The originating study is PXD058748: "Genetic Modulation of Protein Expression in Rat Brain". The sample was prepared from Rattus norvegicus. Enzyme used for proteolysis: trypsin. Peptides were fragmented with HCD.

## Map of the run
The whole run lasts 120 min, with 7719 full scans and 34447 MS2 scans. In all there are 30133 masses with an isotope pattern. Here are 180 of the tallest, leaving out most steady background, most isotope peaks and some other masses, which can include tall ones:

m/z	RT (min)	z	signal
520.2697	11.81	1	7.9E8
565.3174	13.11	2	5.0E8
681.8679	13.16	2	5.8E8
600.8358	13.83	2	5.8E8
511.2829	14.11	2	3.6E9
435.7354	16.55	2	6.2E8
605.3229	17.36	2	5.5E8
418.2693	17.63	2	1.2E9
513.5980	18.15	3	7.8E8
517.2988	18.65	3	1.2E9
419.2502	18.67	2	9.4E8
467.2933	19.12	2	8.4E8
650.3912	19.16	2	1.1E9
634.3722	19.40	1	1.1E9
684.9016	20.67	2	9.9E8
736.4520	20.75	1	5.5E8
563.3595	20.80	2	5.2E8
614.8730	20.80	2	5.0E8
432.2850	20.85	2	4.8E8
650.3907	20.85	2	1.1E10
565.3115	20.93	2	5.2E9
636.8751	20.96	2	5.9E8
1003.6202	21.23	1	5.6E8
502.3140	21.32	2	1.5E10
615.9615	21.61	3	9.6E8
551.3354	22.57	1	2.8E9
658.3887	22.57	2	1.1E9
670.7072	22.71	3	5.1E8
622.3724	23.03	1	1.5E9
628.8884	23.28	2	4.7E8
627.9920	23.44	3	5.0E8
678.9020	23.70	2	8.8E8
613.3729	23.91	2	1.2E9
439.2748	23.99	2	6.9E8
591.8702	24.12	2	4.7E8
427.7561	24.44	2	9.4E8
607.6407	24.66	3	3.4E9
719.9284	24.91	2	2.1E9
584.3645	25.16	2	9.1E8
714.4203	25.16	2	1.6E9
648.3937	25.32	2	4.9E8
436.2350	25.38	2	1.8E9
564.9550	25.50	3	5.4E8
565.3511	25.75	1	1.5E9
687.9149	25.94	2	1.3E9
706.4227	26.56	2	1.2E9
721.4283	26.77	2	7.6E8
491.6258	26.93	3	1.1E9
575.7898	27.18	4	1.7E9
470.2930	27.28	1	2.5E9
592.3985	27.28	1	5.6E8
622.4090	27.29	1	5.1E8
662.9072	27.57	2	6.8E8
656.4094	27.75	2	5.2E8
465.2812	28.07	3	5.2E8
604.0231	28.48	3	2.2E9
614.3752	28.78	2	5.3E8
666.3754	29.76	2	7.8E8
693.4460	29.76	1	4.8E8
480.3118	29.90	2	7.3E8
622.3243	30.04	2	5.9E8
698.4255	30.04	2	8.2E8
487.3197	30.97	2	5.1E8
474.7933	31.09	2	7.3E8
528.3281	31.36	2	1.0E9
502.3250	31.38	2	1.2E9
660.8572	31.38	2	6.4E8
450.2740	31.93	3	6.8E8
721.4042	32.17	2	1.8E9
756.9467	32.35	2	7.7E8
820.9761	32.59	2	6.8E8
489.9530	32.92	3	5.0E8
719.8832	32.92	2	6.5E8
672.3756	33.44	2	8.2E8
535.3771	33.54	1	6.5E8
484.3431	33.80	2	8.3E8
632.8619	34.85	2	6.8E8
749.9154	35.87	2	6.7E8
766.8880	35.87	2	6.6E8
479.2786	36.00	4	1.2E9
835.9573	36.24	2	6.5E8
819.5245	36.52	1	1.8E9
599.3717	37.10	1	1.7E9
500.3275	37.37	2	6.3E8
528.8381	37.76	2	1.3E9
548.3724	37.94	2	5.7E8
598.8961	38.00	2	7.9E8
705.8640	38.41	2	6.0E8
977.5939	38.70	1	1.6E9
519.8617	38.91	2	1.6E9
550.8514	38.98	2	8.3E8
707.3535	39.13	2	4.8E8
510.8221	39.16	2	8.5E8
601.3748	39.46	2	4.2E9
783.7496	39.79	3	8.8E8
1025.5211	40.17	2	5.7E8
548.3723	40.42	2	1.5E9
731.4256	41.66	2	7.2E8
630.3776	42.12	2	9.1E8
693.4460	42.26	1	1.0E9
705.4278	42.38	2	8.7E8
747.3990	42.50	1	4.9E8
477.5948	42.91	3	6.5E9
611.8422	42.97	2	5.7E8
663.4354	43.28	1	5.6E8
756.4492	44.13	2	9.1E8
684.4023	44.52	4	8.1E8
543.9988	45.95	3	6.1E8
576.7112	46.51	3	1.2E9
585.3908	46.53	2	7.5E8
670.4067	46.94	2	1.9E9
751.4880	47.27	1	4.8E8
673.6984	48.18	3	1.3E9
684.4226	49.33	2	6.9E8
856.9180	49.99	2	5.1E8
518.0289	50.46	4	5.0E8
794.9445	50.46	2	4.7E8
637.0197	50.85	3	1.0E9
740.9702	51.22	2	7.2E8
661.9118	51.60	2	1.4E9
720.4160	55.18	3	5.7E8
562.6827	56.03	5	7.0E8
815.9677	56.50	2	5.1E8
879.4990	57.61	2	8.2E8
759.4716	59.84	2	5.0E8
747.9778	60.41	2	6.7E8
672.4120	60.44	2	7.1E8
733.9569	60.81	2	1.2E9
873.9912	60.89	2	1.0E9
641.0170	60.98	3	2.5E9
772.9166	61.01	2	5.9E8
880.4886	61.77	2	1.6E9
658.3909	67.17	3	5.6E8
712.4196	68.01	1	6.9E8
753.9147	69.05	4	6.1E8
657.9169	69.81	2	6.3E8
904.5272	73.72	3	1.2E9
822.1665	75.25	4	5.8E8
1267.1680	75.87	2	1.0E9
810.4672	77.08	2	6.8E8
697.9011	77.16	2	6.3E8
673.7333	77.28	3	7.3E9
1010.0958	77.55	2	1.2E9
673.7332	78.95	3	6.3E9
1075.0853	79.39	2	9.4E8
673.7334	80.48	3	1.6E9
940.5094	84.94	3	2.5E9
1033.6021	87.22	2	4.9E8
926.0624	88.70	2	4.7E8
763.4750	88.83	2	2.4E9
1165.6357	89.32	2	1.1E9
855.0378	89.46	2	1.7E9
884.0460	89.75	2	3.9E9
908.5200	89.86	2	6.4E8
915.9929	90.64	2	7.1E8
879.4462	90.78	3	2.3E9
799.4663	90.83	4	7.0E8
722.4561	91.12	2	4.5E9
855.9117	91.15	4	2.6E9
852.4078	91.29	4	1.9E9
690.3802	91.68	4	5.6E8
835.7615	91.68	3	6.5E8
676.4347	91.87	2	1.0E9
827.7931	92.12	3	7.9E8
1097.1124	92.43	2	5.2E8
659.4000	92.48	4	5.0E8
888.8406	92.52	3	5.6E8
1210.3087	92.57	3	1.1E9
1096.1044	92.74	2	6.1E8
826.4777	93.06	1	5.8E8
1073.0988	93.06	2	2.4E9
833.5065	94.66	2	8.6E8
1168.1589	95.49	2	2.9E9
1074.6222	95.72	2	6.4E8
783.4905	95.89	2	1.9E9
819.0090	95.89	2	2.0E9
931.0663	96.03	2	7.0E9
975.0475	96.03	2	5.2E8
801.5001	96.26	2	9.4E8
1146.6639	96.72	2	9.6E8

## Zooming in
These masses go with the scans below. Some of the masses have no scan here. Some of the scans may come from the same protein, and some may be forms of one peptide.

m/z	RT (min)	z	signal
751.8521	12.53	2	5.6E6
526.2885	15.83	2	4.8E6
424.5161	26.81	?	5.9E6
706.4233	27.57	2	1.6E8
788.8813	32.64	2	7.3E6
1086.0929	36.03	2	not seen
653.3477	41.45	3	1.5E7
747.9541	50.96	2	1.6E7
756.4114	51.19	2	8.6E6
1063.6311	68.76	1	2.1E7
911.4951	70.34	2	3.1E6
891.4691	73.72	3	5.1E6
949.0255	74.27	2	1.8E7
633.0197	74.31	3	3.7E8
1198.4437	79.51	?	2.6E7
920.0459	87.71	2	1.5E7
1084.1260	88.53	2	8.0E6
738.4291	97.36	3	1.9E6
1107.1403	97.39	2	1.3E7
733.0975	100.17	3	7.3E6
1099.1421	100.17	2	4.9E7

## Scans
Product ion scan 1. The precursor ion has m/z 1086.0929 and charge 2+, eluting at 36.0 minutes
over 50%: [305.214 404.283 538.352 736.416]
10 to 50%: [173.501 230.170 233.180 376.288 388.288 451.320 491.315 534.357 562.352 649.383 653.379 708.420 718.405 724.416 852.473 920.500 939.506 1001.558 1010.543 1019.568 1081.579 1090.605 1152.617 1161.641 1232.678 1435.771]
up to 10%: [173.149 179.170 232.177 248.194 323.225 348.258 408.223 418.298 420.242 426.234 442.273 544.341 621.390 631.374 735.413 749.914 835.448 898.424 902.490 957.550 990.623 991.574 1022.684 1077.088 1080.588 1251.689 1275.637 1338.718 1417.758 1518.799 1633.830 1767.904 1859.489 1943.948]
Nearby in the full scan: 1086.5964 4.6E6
Peaks accounted for:
451.320  y(1)+
538.352  y(2)+
653.379  y(3)+
724.416  y(4)+
852.473  y(5)+
939.506  y(6)+
1010.543  y(7)+
1081.579  y(8)+
1152.617  y(9)+
1251.689  y(10)+
1338.718  y(11)+
1435.771  y(12)+
1767.904  y(16)+
404.283  b(1)+
491.315  b(2)+
562.352  b(3)+
649.383  b(4)+
736.416  b(5)+
920.500  b(7)+
1019.568  b(8)+
1090.605  b(9)+
1161.641  b(10)+
1232.678  b(11)+
1518.799  b(14)+
1633.830  b(15)+
835.448  y(5)-NH3+
1417.758  y(12)-H2O+
544.341  b(3)-H2O+
631.374  b(4)-H2O+
718.405  b(5)-H2O+
902.490  b(7)-H2O+
1001.558  b(8)-H2O+
376.288  a(1)+
534.357  a(3)+
621.390  a(4)+
708.420  a(5)+
991.574  a(8)+
1077.088  precursor-H2O++
426.234  internal-PSVAA
305.214  cleaved tag
Putative peptide: [+304.2071]-VSASSPSVAAASQADSK[+304.2071] (almost certain, 99%)
From: Nuclear receptor (B3F210)

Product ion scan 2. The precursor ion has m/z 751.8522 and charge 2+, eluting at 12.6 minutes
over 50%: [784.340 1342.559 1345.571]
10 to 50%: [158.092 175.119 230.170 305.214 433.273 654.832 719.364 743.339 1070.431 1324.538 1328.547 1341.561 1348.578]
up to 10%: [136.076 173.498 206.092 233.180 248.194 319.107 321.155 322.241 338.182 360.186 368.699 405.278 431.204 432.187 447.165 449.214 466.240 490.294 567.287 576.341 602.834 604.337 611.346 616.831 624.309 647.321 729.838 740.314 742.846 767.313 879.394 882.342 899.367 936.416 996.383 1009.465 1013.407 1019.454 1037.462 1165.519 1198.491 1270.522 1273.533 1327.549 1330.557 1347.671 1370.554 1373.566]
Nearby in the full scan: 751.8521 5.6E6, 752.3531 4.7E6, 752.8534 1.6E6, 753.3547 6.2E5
Peaks accounted for:
175.119  y(1)+
338.182  y(2)+
466.240  y(3)+
567.287  y(4)+
624.309  y(5)+
784.340  y(6)+
899.367  y(7)+
1013.407  y(8)+
1070.431  y(9)+
433.273  b(1)+
490.294  b(2)+
604.337  b(3)+
719.364  b(4)+
879.394  b(5)+
936.416  b(6)+
1037.462  b(7)+
1165.519  b(8)+
158.092  y(1)-NH3+
321.155  y(2)-NH3+
449.214  y(3)-NH3+
767.313  y(6)-NH3+
882.342  y(7)-NH3+
996.383  y(8)-NH3+
1019.454  b(7)-H2O+
405.278  a(1)+
576.341  a(3)+
1009.465  a(7)+
742.846  precursor-H2O++
743.339  precursor-NH3++
319.107  internal-C[+57.0215]GT
447.165  internal-C[+57.0215]GTQ
136.076  Y immonium
305.214  cleaved tag
Putative peptide: [+304.2071]-QGNDC[+57.0215]GTQYR (almost certain, 99%)
From: Mitochondrial peptide methionine sulfoxide reductase (Msra, Q923M1)

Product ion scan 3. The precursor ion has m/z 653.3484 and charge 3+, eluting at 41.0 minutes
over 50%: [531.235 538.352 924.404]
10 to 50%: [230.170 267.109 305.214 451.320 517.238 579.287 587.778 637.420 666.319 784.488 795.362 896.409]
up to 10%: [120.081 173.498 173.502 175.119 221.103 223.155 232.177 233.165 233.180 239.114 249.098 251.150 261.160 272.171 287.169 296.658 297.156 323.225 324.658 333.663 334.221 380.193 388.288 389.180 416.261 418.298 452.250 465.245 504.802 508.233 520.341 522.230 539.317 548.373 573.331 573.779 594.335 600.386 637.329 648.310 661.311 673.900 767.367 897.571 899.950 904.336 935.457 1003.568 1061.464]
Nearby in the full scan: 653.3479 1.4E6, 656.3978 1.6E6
Peaks accounted for:
451.320  y(1)+
538.352  y(2)+
637.420  y(3)+
784.488  y(4)+
897.571  y(5)+
465.245  b(1)+
579.287  b(2)+
666.319  b(3)+
795.362  b(4)+
924.404  b(5)+
1061.464  b(6)+
531.235  b(6)++
587.778  b(7)++
661.311  b(8)++
520.341  y(2)-H2O+
573.331  y(7)-H2O++
648.310  b(3)-H2O+
522.230  b(6)-H2O++
767.367  a(4)+
896.409  a(5)+
223.155  internal-HI-CO
233.165  internal-IF-CO
239.114  internal-EH-CO
249.098  internal-EH-H2O
251.150  internal-HI
261.160  internal-IF
267.109  internal-EH
380.193  internal-EHI
120.081  F immonium
305.214  cleaved tag
Putative peptide: [+304.2071]-C[+57.0215]NSEEHIFVSK[+304.2071] (almost certain, 99%)
From: Lysosome-associated membrane glycoprotein 1 (Lamp1, P14562)

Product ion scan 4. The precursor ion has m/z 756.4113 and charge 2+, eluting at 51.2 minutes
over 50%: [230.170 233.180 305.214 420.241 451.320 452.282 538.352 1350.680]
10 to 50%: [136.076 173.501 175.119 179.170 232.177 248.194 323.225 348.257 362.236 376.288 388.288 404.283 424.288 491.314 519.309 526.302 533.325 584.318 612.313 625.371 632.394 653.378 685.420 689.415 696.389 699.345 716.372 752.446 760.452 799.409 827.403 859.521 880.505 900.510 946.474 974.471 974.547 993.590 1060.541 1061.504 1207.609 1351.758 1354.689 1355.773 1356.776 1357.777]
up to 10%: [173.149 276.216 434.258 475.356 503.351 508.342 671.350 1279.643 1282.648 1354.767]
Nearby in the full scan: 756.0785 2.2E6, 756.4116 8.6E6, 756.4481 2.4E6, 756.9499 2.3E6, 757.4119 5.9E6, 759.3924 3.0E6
Peaks accounted for:
451.320  y(1)+
538.352  y(2)+
685.420  y(3)+
900.510  y(5)+
1060.541  y(6)+
452.282  b(1)+
612.313  b(2)+
699.345  b(3)+
827.403  b(4)+
974.471  b(5)+
1061.504  b(6)+
424.288  a(1)+
584.318  a(2)+
671.350  a(3)+
799.409  a(4)+
946.474  a(5)+
305.214  cleaved tag
Putative peptide: [+304.2071]-FC[+57.0215]SQFSK[+304.2071] (almost certain, 99%)
From: Glutamate receptor 1 (Gria1, P19490)

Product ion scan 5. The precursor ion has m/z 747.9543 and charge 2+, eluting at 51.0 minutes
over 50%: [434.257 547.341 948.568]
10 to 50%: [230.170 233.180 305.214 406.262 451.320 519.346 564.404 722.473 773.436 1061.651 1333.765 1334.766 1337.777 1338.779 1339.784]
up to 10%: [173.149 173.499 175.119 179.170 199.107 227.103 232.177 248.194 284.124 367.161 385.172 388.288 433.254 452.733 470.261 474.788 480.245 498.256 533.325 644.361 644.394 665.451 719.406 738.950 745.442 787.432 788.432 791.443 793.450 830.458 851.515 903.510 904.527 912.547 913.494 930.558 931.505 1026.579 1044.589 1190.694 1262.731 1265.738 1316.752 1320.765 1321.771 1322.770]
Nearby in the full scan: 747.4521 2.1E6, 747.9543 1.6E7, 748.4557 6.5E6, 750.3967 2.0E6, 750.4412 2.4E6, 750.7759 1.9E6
Peaks accounted for:
451.320  y(1)+
564.404  y(2)+
665.451  y(3)+
722.473  y(4)+
851.515  y(5)+
948.568  y(6)+
474.788  y(6)++
1061.651  y(7)+
434.257  b(1)+
547.341  b(2)+
644.394  b(3)+
773.436  b(4)+
830.458  b(5)+
931.505  b(6)+
1044.589  b(7)+
930.558  y(6)-H2O+
913.494  b(6)-H2O+
1026.579  b(7)-H2O+
406.262  a(1)+
519.346  a(2)+
745.442  a(4)+
903.510  a(6)+
738.950  precursor-H2O++
199.107  internal-PE-CO
227.103  internal-PE
284.124  internal-PEG
385.172  internal-PEGT
498.256  internal-PEGTL
305.214  cleaved tag
Putative peptide: [+304.2071]-ELPEGTLK[+304.2071] (almost certain, 99%)
From: Guanylate cyclase soluble subunit alpha-2 (Gucy1a2, Q9WVI4)

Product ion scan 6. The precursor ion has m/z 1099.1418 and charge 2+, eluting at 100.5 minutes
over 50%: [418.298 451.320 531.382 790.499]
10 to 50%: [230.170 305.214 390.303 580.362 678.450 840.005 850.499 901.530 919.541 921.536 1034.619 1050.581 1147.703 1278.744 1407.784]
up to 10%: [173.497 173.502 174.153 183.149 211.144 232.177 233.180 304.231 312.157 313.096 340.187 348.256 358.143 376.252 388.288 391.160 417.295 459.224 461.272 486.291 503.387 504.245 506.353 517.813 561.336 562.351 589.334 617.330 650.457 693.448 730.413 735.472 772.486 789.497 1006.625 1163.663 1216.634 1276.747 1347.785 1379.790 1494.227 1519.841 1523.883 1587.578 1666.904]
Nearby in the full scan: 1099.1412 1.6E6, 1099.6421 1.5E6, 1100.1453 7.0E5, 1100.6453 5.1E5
Peaks accounted for:
451.320  y(1)+
580.362  y(2)+
693.448  y(3)+
790.499  y(4)+
919.541  y(5)+
1050.581  y(6)+
1163.663  y(7)+
1276.747  y(8)+
1347.785  y(9)+
1519.841  y(11)+
1666.904  y(12)+
418.298  b(1)+
531.382  b(2)+
678.450  b(3)+
735.472  b(4)+
850.499  b(5)+
921.536  b(6)+
1034.619  b(7)+
1147.703  b(8)+
1278.744  b(9)+
1407.784  b(10)+
562.351  y(2)-H2O+
772.486  y(4)-H2O+
901.530  y(5)-H2O+
390.303  a(1)+
503.387  a(2)+
650.457  a(3)+
1006.625  a(7)+
1379.790  a(10)+
183.149  internal-PL-CO
211.144  internal-PL
340.187  internal-EPL
358.143  internal-MEP
391.160  internal-FGDA
305.214  cleaved tag
Putative peptide: [+304.2071]-LIFGDALLMEPLEK[+304.2071] (almost certain, 99%)
From: 1-phosphatidylinositol 4,5-bisphosphate phosphodiesterase beta-1 (Plcb1, P10687)

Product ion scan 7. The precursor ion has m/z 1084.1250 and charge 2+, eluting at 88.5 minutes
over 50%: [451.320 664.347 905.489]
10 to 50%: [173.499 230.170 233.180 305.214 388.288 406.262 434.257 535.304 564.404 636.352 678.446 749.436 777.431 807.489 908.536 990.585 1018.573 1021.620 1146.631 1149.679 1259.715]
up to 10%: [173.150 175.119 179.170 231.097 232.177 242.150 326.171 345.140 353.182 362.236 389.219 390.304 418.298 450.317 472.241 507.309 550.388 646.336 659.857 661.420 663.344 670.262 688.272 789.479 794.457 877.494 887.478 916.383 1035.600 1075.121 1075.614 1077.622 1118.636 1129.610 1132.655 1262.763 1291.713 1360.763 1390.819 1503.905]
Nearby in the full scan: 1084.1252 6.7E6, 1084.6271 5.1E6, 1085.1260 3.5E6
Peaks accounted for:
451.320  y(1)+
564.404  y(2)+
678.446  y(3)+
807.489  y(4)+
908.536  y(5)+
1021.620  y(6)+
1149.679  y(7)+
1262.763  y(8)+
1390.819  y(9)+
1503.905  y(10)+
434.257  b(1)+
535.304  b(2)+
664.347  b(3)+
777.431  b(4)+
905.489  b(5)+
1018.573  b(6)+
1146.631  b(7)+
1259.715  b(8)+
1360.763  b(9)+
661.420  y(3)-NH3+
789.479  y(4)-H2O+
1132.655  y(7)-NH3+
646.336  b(3)-H2O+
887.478  b(5)-H2O+
1129.610  b(7)-NH3+
406.262  a(1)+
507.309  a(2)+
636.352  a(3)+
749.436  a(4)+
877.494  a(5)+
990.585  a(6)+
1118.636  a(7)+
1075.121  precursor-H2O++
1075.614  precursor-NH3++
231.097  internal-TE
242.150  internal-LQ
345.140  internal-TEN
472.241  internal-TELQ
305.214  cleaved tag
Putative peptide: [+304.2071]-ETELQLQLTENLK[+304.2071] (almost certain, 99%)
From: peptidylprolyl isomerase (Fkbp15, A0A8I6A7U0)

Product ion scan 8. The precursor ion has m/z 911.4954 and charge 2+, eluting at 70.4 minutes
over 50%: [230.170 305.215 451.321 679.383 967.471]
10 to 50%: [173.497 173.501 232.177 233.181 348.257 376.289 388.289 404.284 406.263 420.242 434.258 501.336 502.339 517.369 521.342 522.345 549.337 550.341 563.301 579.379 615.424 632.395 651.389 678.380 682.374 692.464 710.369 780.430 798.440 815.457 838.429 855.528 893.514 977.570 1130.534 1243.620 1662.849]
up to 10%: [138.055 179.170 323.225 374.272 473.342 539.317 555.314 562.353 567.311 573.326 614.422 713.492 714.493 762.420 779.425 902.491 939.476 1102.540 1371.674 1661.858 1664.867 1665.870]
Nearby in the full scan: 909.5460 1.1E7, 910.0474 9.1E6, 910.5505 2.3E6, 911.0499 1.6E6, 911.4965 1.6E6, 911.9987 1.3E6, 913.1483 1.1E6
Peaks accounted for:
451.321  y(1)+
579.379  y(2)+
692.464  y(3)+
855.528  y(4)+
434.258  b(1)+
563.301  b(2)+
710.369  b(3)+
838.429  b(4)+
967.471  b(5)+
1130.534  b(6)+
1243.620  b(7)+
1371.674  b(8)+
562.353  y(2)-NH3+
406.263  a(1)+
682.374  a(3)+
939.476  a(5)+
1102.540  a(6)+
902.491  precursor-H2O++
305.215  cleaved tag
Putative peptide: [+304.2071]-EEFQEYLQK[+304.2071] (almost certain, 99%)
From: Sorting nexin 14 (Snx14, A0A8I6AT69)

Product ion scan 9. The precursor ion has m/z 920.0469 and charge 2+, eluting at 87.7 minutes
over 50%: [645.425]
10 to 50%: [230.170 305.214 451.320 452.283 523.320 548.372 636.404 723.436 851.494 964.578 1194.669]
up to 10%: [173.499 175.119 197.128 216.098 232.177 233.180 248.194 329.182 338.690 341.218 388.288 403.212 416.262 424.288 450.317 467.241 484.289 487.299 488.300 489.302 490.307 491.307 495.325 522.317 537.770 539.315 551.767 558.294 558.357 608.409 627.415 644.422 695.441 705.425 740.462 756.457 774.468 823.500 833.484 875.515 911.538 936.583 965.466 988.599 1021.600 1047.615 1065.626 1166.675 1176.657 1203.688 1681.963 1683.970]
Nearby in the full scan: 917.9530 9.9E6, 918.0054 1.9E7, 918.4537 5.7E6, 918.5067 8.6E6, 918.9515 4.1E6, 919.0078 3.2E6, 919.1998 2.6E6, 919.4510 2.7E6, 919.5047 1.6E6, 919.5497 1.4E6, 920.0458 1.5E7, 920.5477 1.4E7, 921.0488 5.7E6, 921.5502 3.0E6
Peaks accounted for:
451.320  y(1)+
548.372  y(2)+
645.425  y(3)+
774.468  y(4)+
875.515  y(5)+
988.599  y(6)+
1203.688  y(8)+
452.283  b(1)+
523.320  b(2)+
636.404  b(3)+
723.436  b(4)+
851.494  b(5)+
964.578  b(6)+
1065.626  b(7)+
1194.669  b(8)+
627.415  y(3)-H2O+
756.457  y(4)-H2O+
705.425  b(4)-H2O+
833.484  b(5)-H2O+
1047.615  b(7)-H2O+
1176.657  b(8)-H2O+
424.288  a(1)+
495.325  a(2)+
608.409  a(3)+
695.441  a(4)+
823.500  a(5)+
936.583  a(6)+
1166.675  a(8)+
911.538  precursor-NH3++
216.098  internal-SQ
329.182  internal-LSQ
305.214  cleaved tag
Putative peptide: [+304.2071]-FALSQLTEPPK[+304.2071] (almost certain, 99%)
From: Glutamate receptor 1 (Gria1, P19490)

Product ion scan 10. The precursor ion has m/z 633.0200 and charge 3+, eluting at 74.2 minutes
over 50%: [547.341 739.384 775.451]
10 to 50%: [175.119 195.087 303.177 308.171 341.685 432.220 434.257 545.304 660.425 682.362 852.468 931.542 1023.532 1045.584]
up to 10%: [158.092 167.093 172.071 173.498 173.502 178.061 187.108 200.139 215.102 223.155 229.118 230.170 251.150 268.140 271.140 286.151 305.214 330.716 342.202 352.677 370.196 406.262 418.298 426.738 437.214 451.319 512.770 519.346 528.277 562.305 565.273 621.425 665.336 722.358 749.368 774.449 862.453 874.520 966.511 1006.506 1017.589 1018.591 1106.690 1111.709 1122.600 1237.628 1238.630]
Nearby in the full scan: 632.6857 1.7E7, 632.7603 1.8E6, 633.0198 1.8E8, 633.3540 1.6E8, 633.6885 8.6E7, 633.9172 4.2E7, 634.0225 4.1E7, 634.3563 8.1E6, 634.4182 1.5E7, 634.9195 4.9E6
Peaks accounted for:
175.119  y(1)+
303.177  y(2)+
432.220  y(3)+
545.304  y(4)+
682.362  y(5)+
341.685  y(5)++
739.384  y(6)+
370.196  y(6)++
852.468  y(7)+
426.738  y(7)++
966.511  y(8)+
1023.532  y(9)+
1122.600  y(10)+
1237.628  y(11)+
434.257  b(1)+
547.341  b(2)+
660.425  b(3)+
775.451  b(4)+
874.520  b(5)+
931.542  b(6)+
1045.584  b(7)+
158.092  y(1)-NH3+
286.151  y(2)-NH3+
528.277  y(4)-NH3+
665.336  y(5)-NH3+
722.358  y(6)-NH3+
1006.506  y(9)-NH3+
406.262  a(1)+
519.346  a(2)+
1017.589  a(7)+
167.093  internal-GH-CO
172.071  internal-GN
187.108  internal-DV-CO
195.087  internal-GH
215.102  internal-DV
223.155  internal-HL-CO
229.118  internal-LD
251.150  internal-HL
271.140  internal-VGN
308.171  internal-IGH
342.202  internal-LLD
437.214  internal-GHLE
305.214  cleaved tag
1018.591  a(7)+ 13C
1238.630  y(11)+ 13C
Putative peptide: [+304.2071]-ELLDVGNIGHLEQR (almost certain, 99%)
From: 1-phosphatidylinositol 4,5-bisphosphate phosphodiesterase beta-1 (Plcb1, P10687)

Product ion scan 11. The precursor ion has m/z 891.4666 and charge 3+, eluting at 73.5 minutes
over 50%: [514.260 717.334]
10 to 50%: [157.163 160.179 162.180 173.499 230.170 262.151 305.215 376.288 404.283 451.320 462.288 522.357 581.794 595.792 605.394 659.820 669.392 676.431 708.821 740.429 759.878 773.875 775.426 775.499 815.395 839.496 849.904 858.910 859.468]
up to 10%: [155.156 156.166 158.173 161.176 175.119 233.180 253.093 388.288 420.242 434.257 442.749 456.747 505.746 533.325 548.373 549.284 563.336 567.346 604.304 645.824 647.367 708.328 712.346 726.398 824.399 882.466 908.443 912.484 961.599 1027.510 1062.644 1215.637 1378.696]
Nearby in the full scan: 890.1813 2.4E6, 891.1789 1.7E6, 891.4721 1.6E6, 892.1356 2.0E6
Peaks accounted for:
451.320  y(1)+
522.357  y(2)+
669.392  y(3)+
740.429  y(4)+
839.496  y(5)+
404.283  b(1)+
533.325  b(2)+
647.367  b(3)+
775.426  b(4)+
912.484  b(5)+
456.747  b(5)++
1027.510  b(6)+
514.260  b(6)++
595.792  b(7)++
659.820  b(8)++
717.334  b(9)++
773.875  b(10)++
824.399  b(11)++
605.394  y(3)-CH4SO+
676.431  y(4)-CH4SO+
775.499  y(5)-CH4SO+
961.599  y(7)-CH4SO+
1062.644  y(8)-CH4SO+
505.746  b(6)-NH3++
708.328  b(9)-H2O++
708.821  b(9)-NH3++
815.395  b(11)-H2O++
858.910  b(12)-H2O++
908.443  b(13)-H2O++
376.288  a(1)+
253.093  internal-HD
305.215  cleaved tag
Putative peptide: [+304.2071]-VENQHDYQDITSVVAM[+15.9949]AK[+304.2071] (almost certain, 99%)
From: Synapsin-3 (Syn3, O70441)

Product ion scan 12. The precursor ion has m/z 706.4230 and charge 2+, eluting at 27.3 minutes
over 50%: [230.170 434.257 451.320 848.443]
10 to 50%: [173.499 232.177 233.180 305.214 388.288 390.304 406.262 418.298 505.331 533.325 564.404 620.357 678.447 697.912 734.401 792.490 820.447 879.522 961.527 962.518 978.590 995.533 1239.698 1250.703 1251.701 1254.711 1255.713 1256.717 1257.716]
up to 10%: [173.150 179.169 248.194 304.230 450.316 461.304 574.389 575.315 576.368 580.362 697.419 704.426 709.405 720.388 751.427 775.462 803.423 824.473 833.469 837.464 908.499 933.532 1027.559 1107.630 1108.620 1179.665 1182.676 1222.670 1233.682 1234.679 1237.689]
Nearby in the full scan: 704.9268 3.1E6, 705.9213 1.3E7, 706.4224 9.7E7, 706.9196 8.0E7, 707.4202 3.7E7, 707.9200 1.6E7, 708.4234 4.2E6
Peaks accounted for:
451.320  y(1)+
564.404  y(2)+
678.447  y(3)+
792.490  y(4)+
879.522  y(5)+
978.590  y(6)+
434.257  b(1)+
533.325  b(2)+
620.357  b(3)+
734.401  b(4)+
848.443  b(5)+
961.527  b(6)+
775.462  y(4)-NH3+
406.262  a(1)+
505.331  a(2)+
820.447  a(5)+
933.532  a(6)+
697.419  precursor-H2O++
697.912  precursor-NH3++
305.214  cleaved tag
Putative peptide: [+304.2071]-EVSNNIK[+304.2071] (almost certain, 98%)
From: Very-long-chain 3-oxoacyl-CoA reductase (Hsd17b12, Q6P7R8)

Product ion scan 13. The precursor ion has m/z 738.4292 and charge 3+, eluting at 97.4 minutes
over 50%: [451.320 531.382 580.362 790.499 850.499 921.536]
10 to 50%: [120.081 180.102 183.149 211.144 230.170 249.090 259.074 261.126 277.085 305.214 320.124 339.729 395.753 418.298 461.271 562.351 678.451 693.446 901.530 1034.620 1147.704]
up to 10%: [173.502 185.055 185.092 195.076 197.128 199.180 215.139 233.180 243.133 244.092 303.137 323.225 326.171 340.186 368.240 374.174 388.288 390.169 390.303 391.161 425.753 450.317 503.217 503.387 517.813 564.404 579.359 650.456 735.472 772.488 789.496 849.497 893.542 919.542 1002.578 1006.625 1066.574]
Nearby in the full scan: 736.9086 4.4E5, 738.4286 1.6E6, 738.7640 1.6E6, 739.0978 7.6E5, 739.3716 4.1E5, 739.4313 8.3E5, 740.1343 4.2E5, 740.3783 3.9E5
Compared with scan 6, the neutral mass is about 16.00 Da heavier. Recurring here: that scan's b(6)+, b(7)+, b(8)+, y(1)+, y(2)+, y(3)+, y(4)+ and y(5)+. Moved by the same mass: scan 6's y(6)+ to 1066.574.
Peaks accounted for:
451.320  y(1)+
580.362  y(2)+
693.446  y(3)+
790.499  y(4)+
395.753  y(4)++
919.542  y(5)+
1066.574  y(6)+
418.298  b(1)+
531.382  b(2)+
678.451  b(3)+
735.472  b(4)+
850.499  b(5)+
921.536  b(6)+
1034.620  b(7)+
1147.704  b(8)+
562.351  y(2)-H2O+
772.488  y(4)-H2O+
901.530  y(5)-H2O+
1002.578  y(6)-CH4SO+
390.303  a(1)+
503.387  a(2)+
650.456  a(3)+
893.542  a(6)+
1006.625  a(7)+
183.149  internal-PL-CO
211.144  internal-PL
215.139  internal-LE-CO
243.133  internal-LE
244.092  internal-GDA
249.090  internal-M[+15.9949]E-CO
259.074  internal-M[+15.9949]E-H2O
261.126  internal-LM[+15.9949]
277.085  internal-M[+15.9949]E
320.124  internal-FGD
340.186  internal-EPL
390.169  internal-LM[+15.9949]E
391.161  internal-FGDA
120.081  F immonium
305.214  cleaved tag
Putative peptide: [+304.2071]-LIFGDALLM[+15.9949]EPLEK[+304.2071] (almost certain, 99%)
From: 1-phosphatidylinositol 4,5-bisphosphate phosphodiesterase beta-1 (Plcb1, P10687)

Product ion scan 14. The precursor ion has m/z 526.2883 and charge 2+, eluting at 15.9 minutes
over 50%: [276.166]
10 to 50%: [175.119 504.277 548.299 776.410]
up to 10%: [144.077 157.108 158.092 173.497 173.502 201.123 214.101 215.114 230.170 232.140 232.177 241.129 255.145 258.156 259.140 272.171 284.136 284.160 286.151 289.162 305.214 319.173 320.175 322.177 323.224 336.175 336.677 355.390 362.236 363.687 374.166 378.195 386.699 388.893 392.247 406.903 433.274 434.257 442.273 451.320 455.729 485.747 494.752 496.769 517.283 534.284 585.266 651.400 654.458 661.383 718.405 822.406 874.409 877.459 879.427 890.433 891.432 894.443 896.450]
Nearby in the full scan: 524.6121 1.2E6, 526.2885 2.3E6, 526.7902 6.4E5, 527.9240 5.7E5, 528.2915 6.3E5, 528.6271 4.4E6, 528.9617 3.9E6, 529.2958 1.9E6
Peaks accounted for:
175.119  y(1)+
276.166  y(2)+
504.277  y(4)+
362.236  b(1)+
433.274  b(2)+
548.299  b(3)+
661.383  b(4)+
776.410  b(5)+
877.459  b(6)+
157.108  y(1)-H2O+
158.092  y(1)-NH3+
258.156  y(2)-H2O+
259.140  y(2)-NH3+
374.166  y(3)-NH3+
517.283  precursor-H2O++
305.214  cleaved tag
Putative peptide: [+304.2071]-GADLDTR (highly likely, 95%)
From: Netrin receptor UNC5A (Unc5a, O08721)

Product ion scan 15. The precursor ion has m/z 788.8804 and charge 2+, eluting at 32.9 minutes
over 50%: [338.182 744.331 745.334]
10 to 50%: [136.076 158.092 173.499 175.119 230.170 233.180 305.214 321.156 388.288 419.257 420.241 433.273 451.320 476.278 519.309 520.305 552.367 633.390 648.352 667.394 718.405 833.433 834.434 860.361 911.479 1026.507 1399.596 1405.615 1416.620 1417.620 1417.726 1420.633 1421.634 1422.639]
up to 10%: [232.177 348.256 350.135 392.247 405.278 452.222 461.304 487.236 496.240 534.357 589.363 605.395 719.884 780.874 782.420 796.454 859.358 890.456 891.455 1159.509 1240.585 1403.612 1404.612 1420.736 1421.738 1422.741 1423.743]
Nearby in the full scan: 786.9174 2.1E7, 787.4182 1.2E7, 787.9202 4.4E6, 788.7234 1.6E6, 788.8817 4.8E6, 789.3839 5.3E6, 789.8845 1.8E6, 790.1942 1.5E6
Peaks accounted for:
175.119  y(1)+
338.182  y(2)+
744.331  y(6)+
859.358  y(7)+
419.257  b(1)+
476.278  b(2)+
589.363  b(3)+
718.405  b(4)+
833.433  b(5)+
890.456  b(6)+
158.092  y(1)-NH3+
321.156  y(2)-NH3+
350.135  internal-YGE
136.076  Y immonium
305.214  cleaved tag
Putative peptide: [+304.2071]-NGLEDGYGEYR (almost certain, 99%)
From: Alsin (Als2, P0C5Y8)

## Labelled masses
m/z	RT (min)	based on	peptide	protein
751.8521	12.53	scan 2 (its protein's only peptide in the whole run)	[+304.2071]-QGNDC[+57.0215]GTQYR	Msra (rests on one peptide)
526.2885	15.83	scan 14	[+304.2071]-GADLDTR	Unc5a
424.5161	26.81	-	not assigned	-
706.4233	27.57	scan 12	[+304.2071]-EVSNNIK[+304.2071]	Hsd17b12
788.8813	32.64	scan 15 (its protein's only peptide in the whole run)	[+304.2071]-NGLEDGYGEYR	Als2 (rests on one peptide)
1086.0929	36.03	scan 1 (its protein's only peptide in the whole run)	[+304.2071]-VSASSPSVAAASQADSK[+304.2071]	Nuclear receptor (B3F210) (rests on one peptide)
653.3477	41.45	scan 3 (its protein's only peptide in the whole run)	[+304.2071]-C[+57.0215]NSEEHIFVSK[+304.2071]	Lamp1 (rests on one peptide)
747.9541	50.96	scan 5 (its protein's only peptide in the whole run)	[+304.2071]-ELPEGTLK[+304.2071]	Gucy1a2 (rests on one peptide)
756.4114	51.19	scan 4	[+304.2071]-FC[+57.0215]SQFSK[+304.2071]	Gria1
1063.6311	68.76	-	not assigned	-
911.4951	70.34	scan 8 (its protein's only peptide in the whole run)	[+304.2071]-EEFQEYLQK[+304.2071]	Snx14 (rests on one peptide)
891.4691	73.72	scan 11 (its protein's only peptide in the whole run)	[+304.2071]-VENQHDYQDITSVVAM[+15.9949]AK[+304.2071]	Syn3 (rests on one peptide)
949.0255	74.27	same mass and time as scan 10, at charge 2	[+304.2071]-ELLDVGNIGHLEQR	Plcb1
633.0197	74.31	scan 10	[+304.2071]-ELLDVGNIGHLEQR	Plcb1
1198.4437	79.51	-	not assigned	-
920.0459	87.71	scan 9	[+304.2071]-FALSQLTEPPK[+304.2071]	Gria1
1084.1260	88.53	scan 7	[+304.2071]-ETELQLQLTENLK[+304.2071]	Fkbp15
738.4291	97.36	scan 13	[+304.2071]-LIFGDALLM[+15.9949]EPLEK[+304.2071]	Plcb1
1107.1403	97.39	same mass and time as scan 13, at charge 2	[+304.2071]-LIFGDALLM[+15.9949]EPLEK[+304.2071]	Plcb1
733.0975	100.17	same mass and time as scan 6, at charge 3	[+304.2071]-LIFGDALLMEPLEK[+304.2071]	Plcb1
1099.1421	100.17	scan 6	[+304.2071]-LIFGDALLMEPLEK[+304.2071]	Plcb1

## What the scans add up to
- Scans 4 and 9: 2 peptides of Glutamate receptor 1 (Gria1, P19490). These scans cover residues 44-54 and 74-80 of its 907 residues.
- Scans 6, 10 and 13: 2 peptides of 1-phosphatidylinositol 4,5-bisphosphate phosphodiesterase beta-1 (Plcb1, P10687). These scans cover residues 88-101 and 430-443 of its 1216 residues.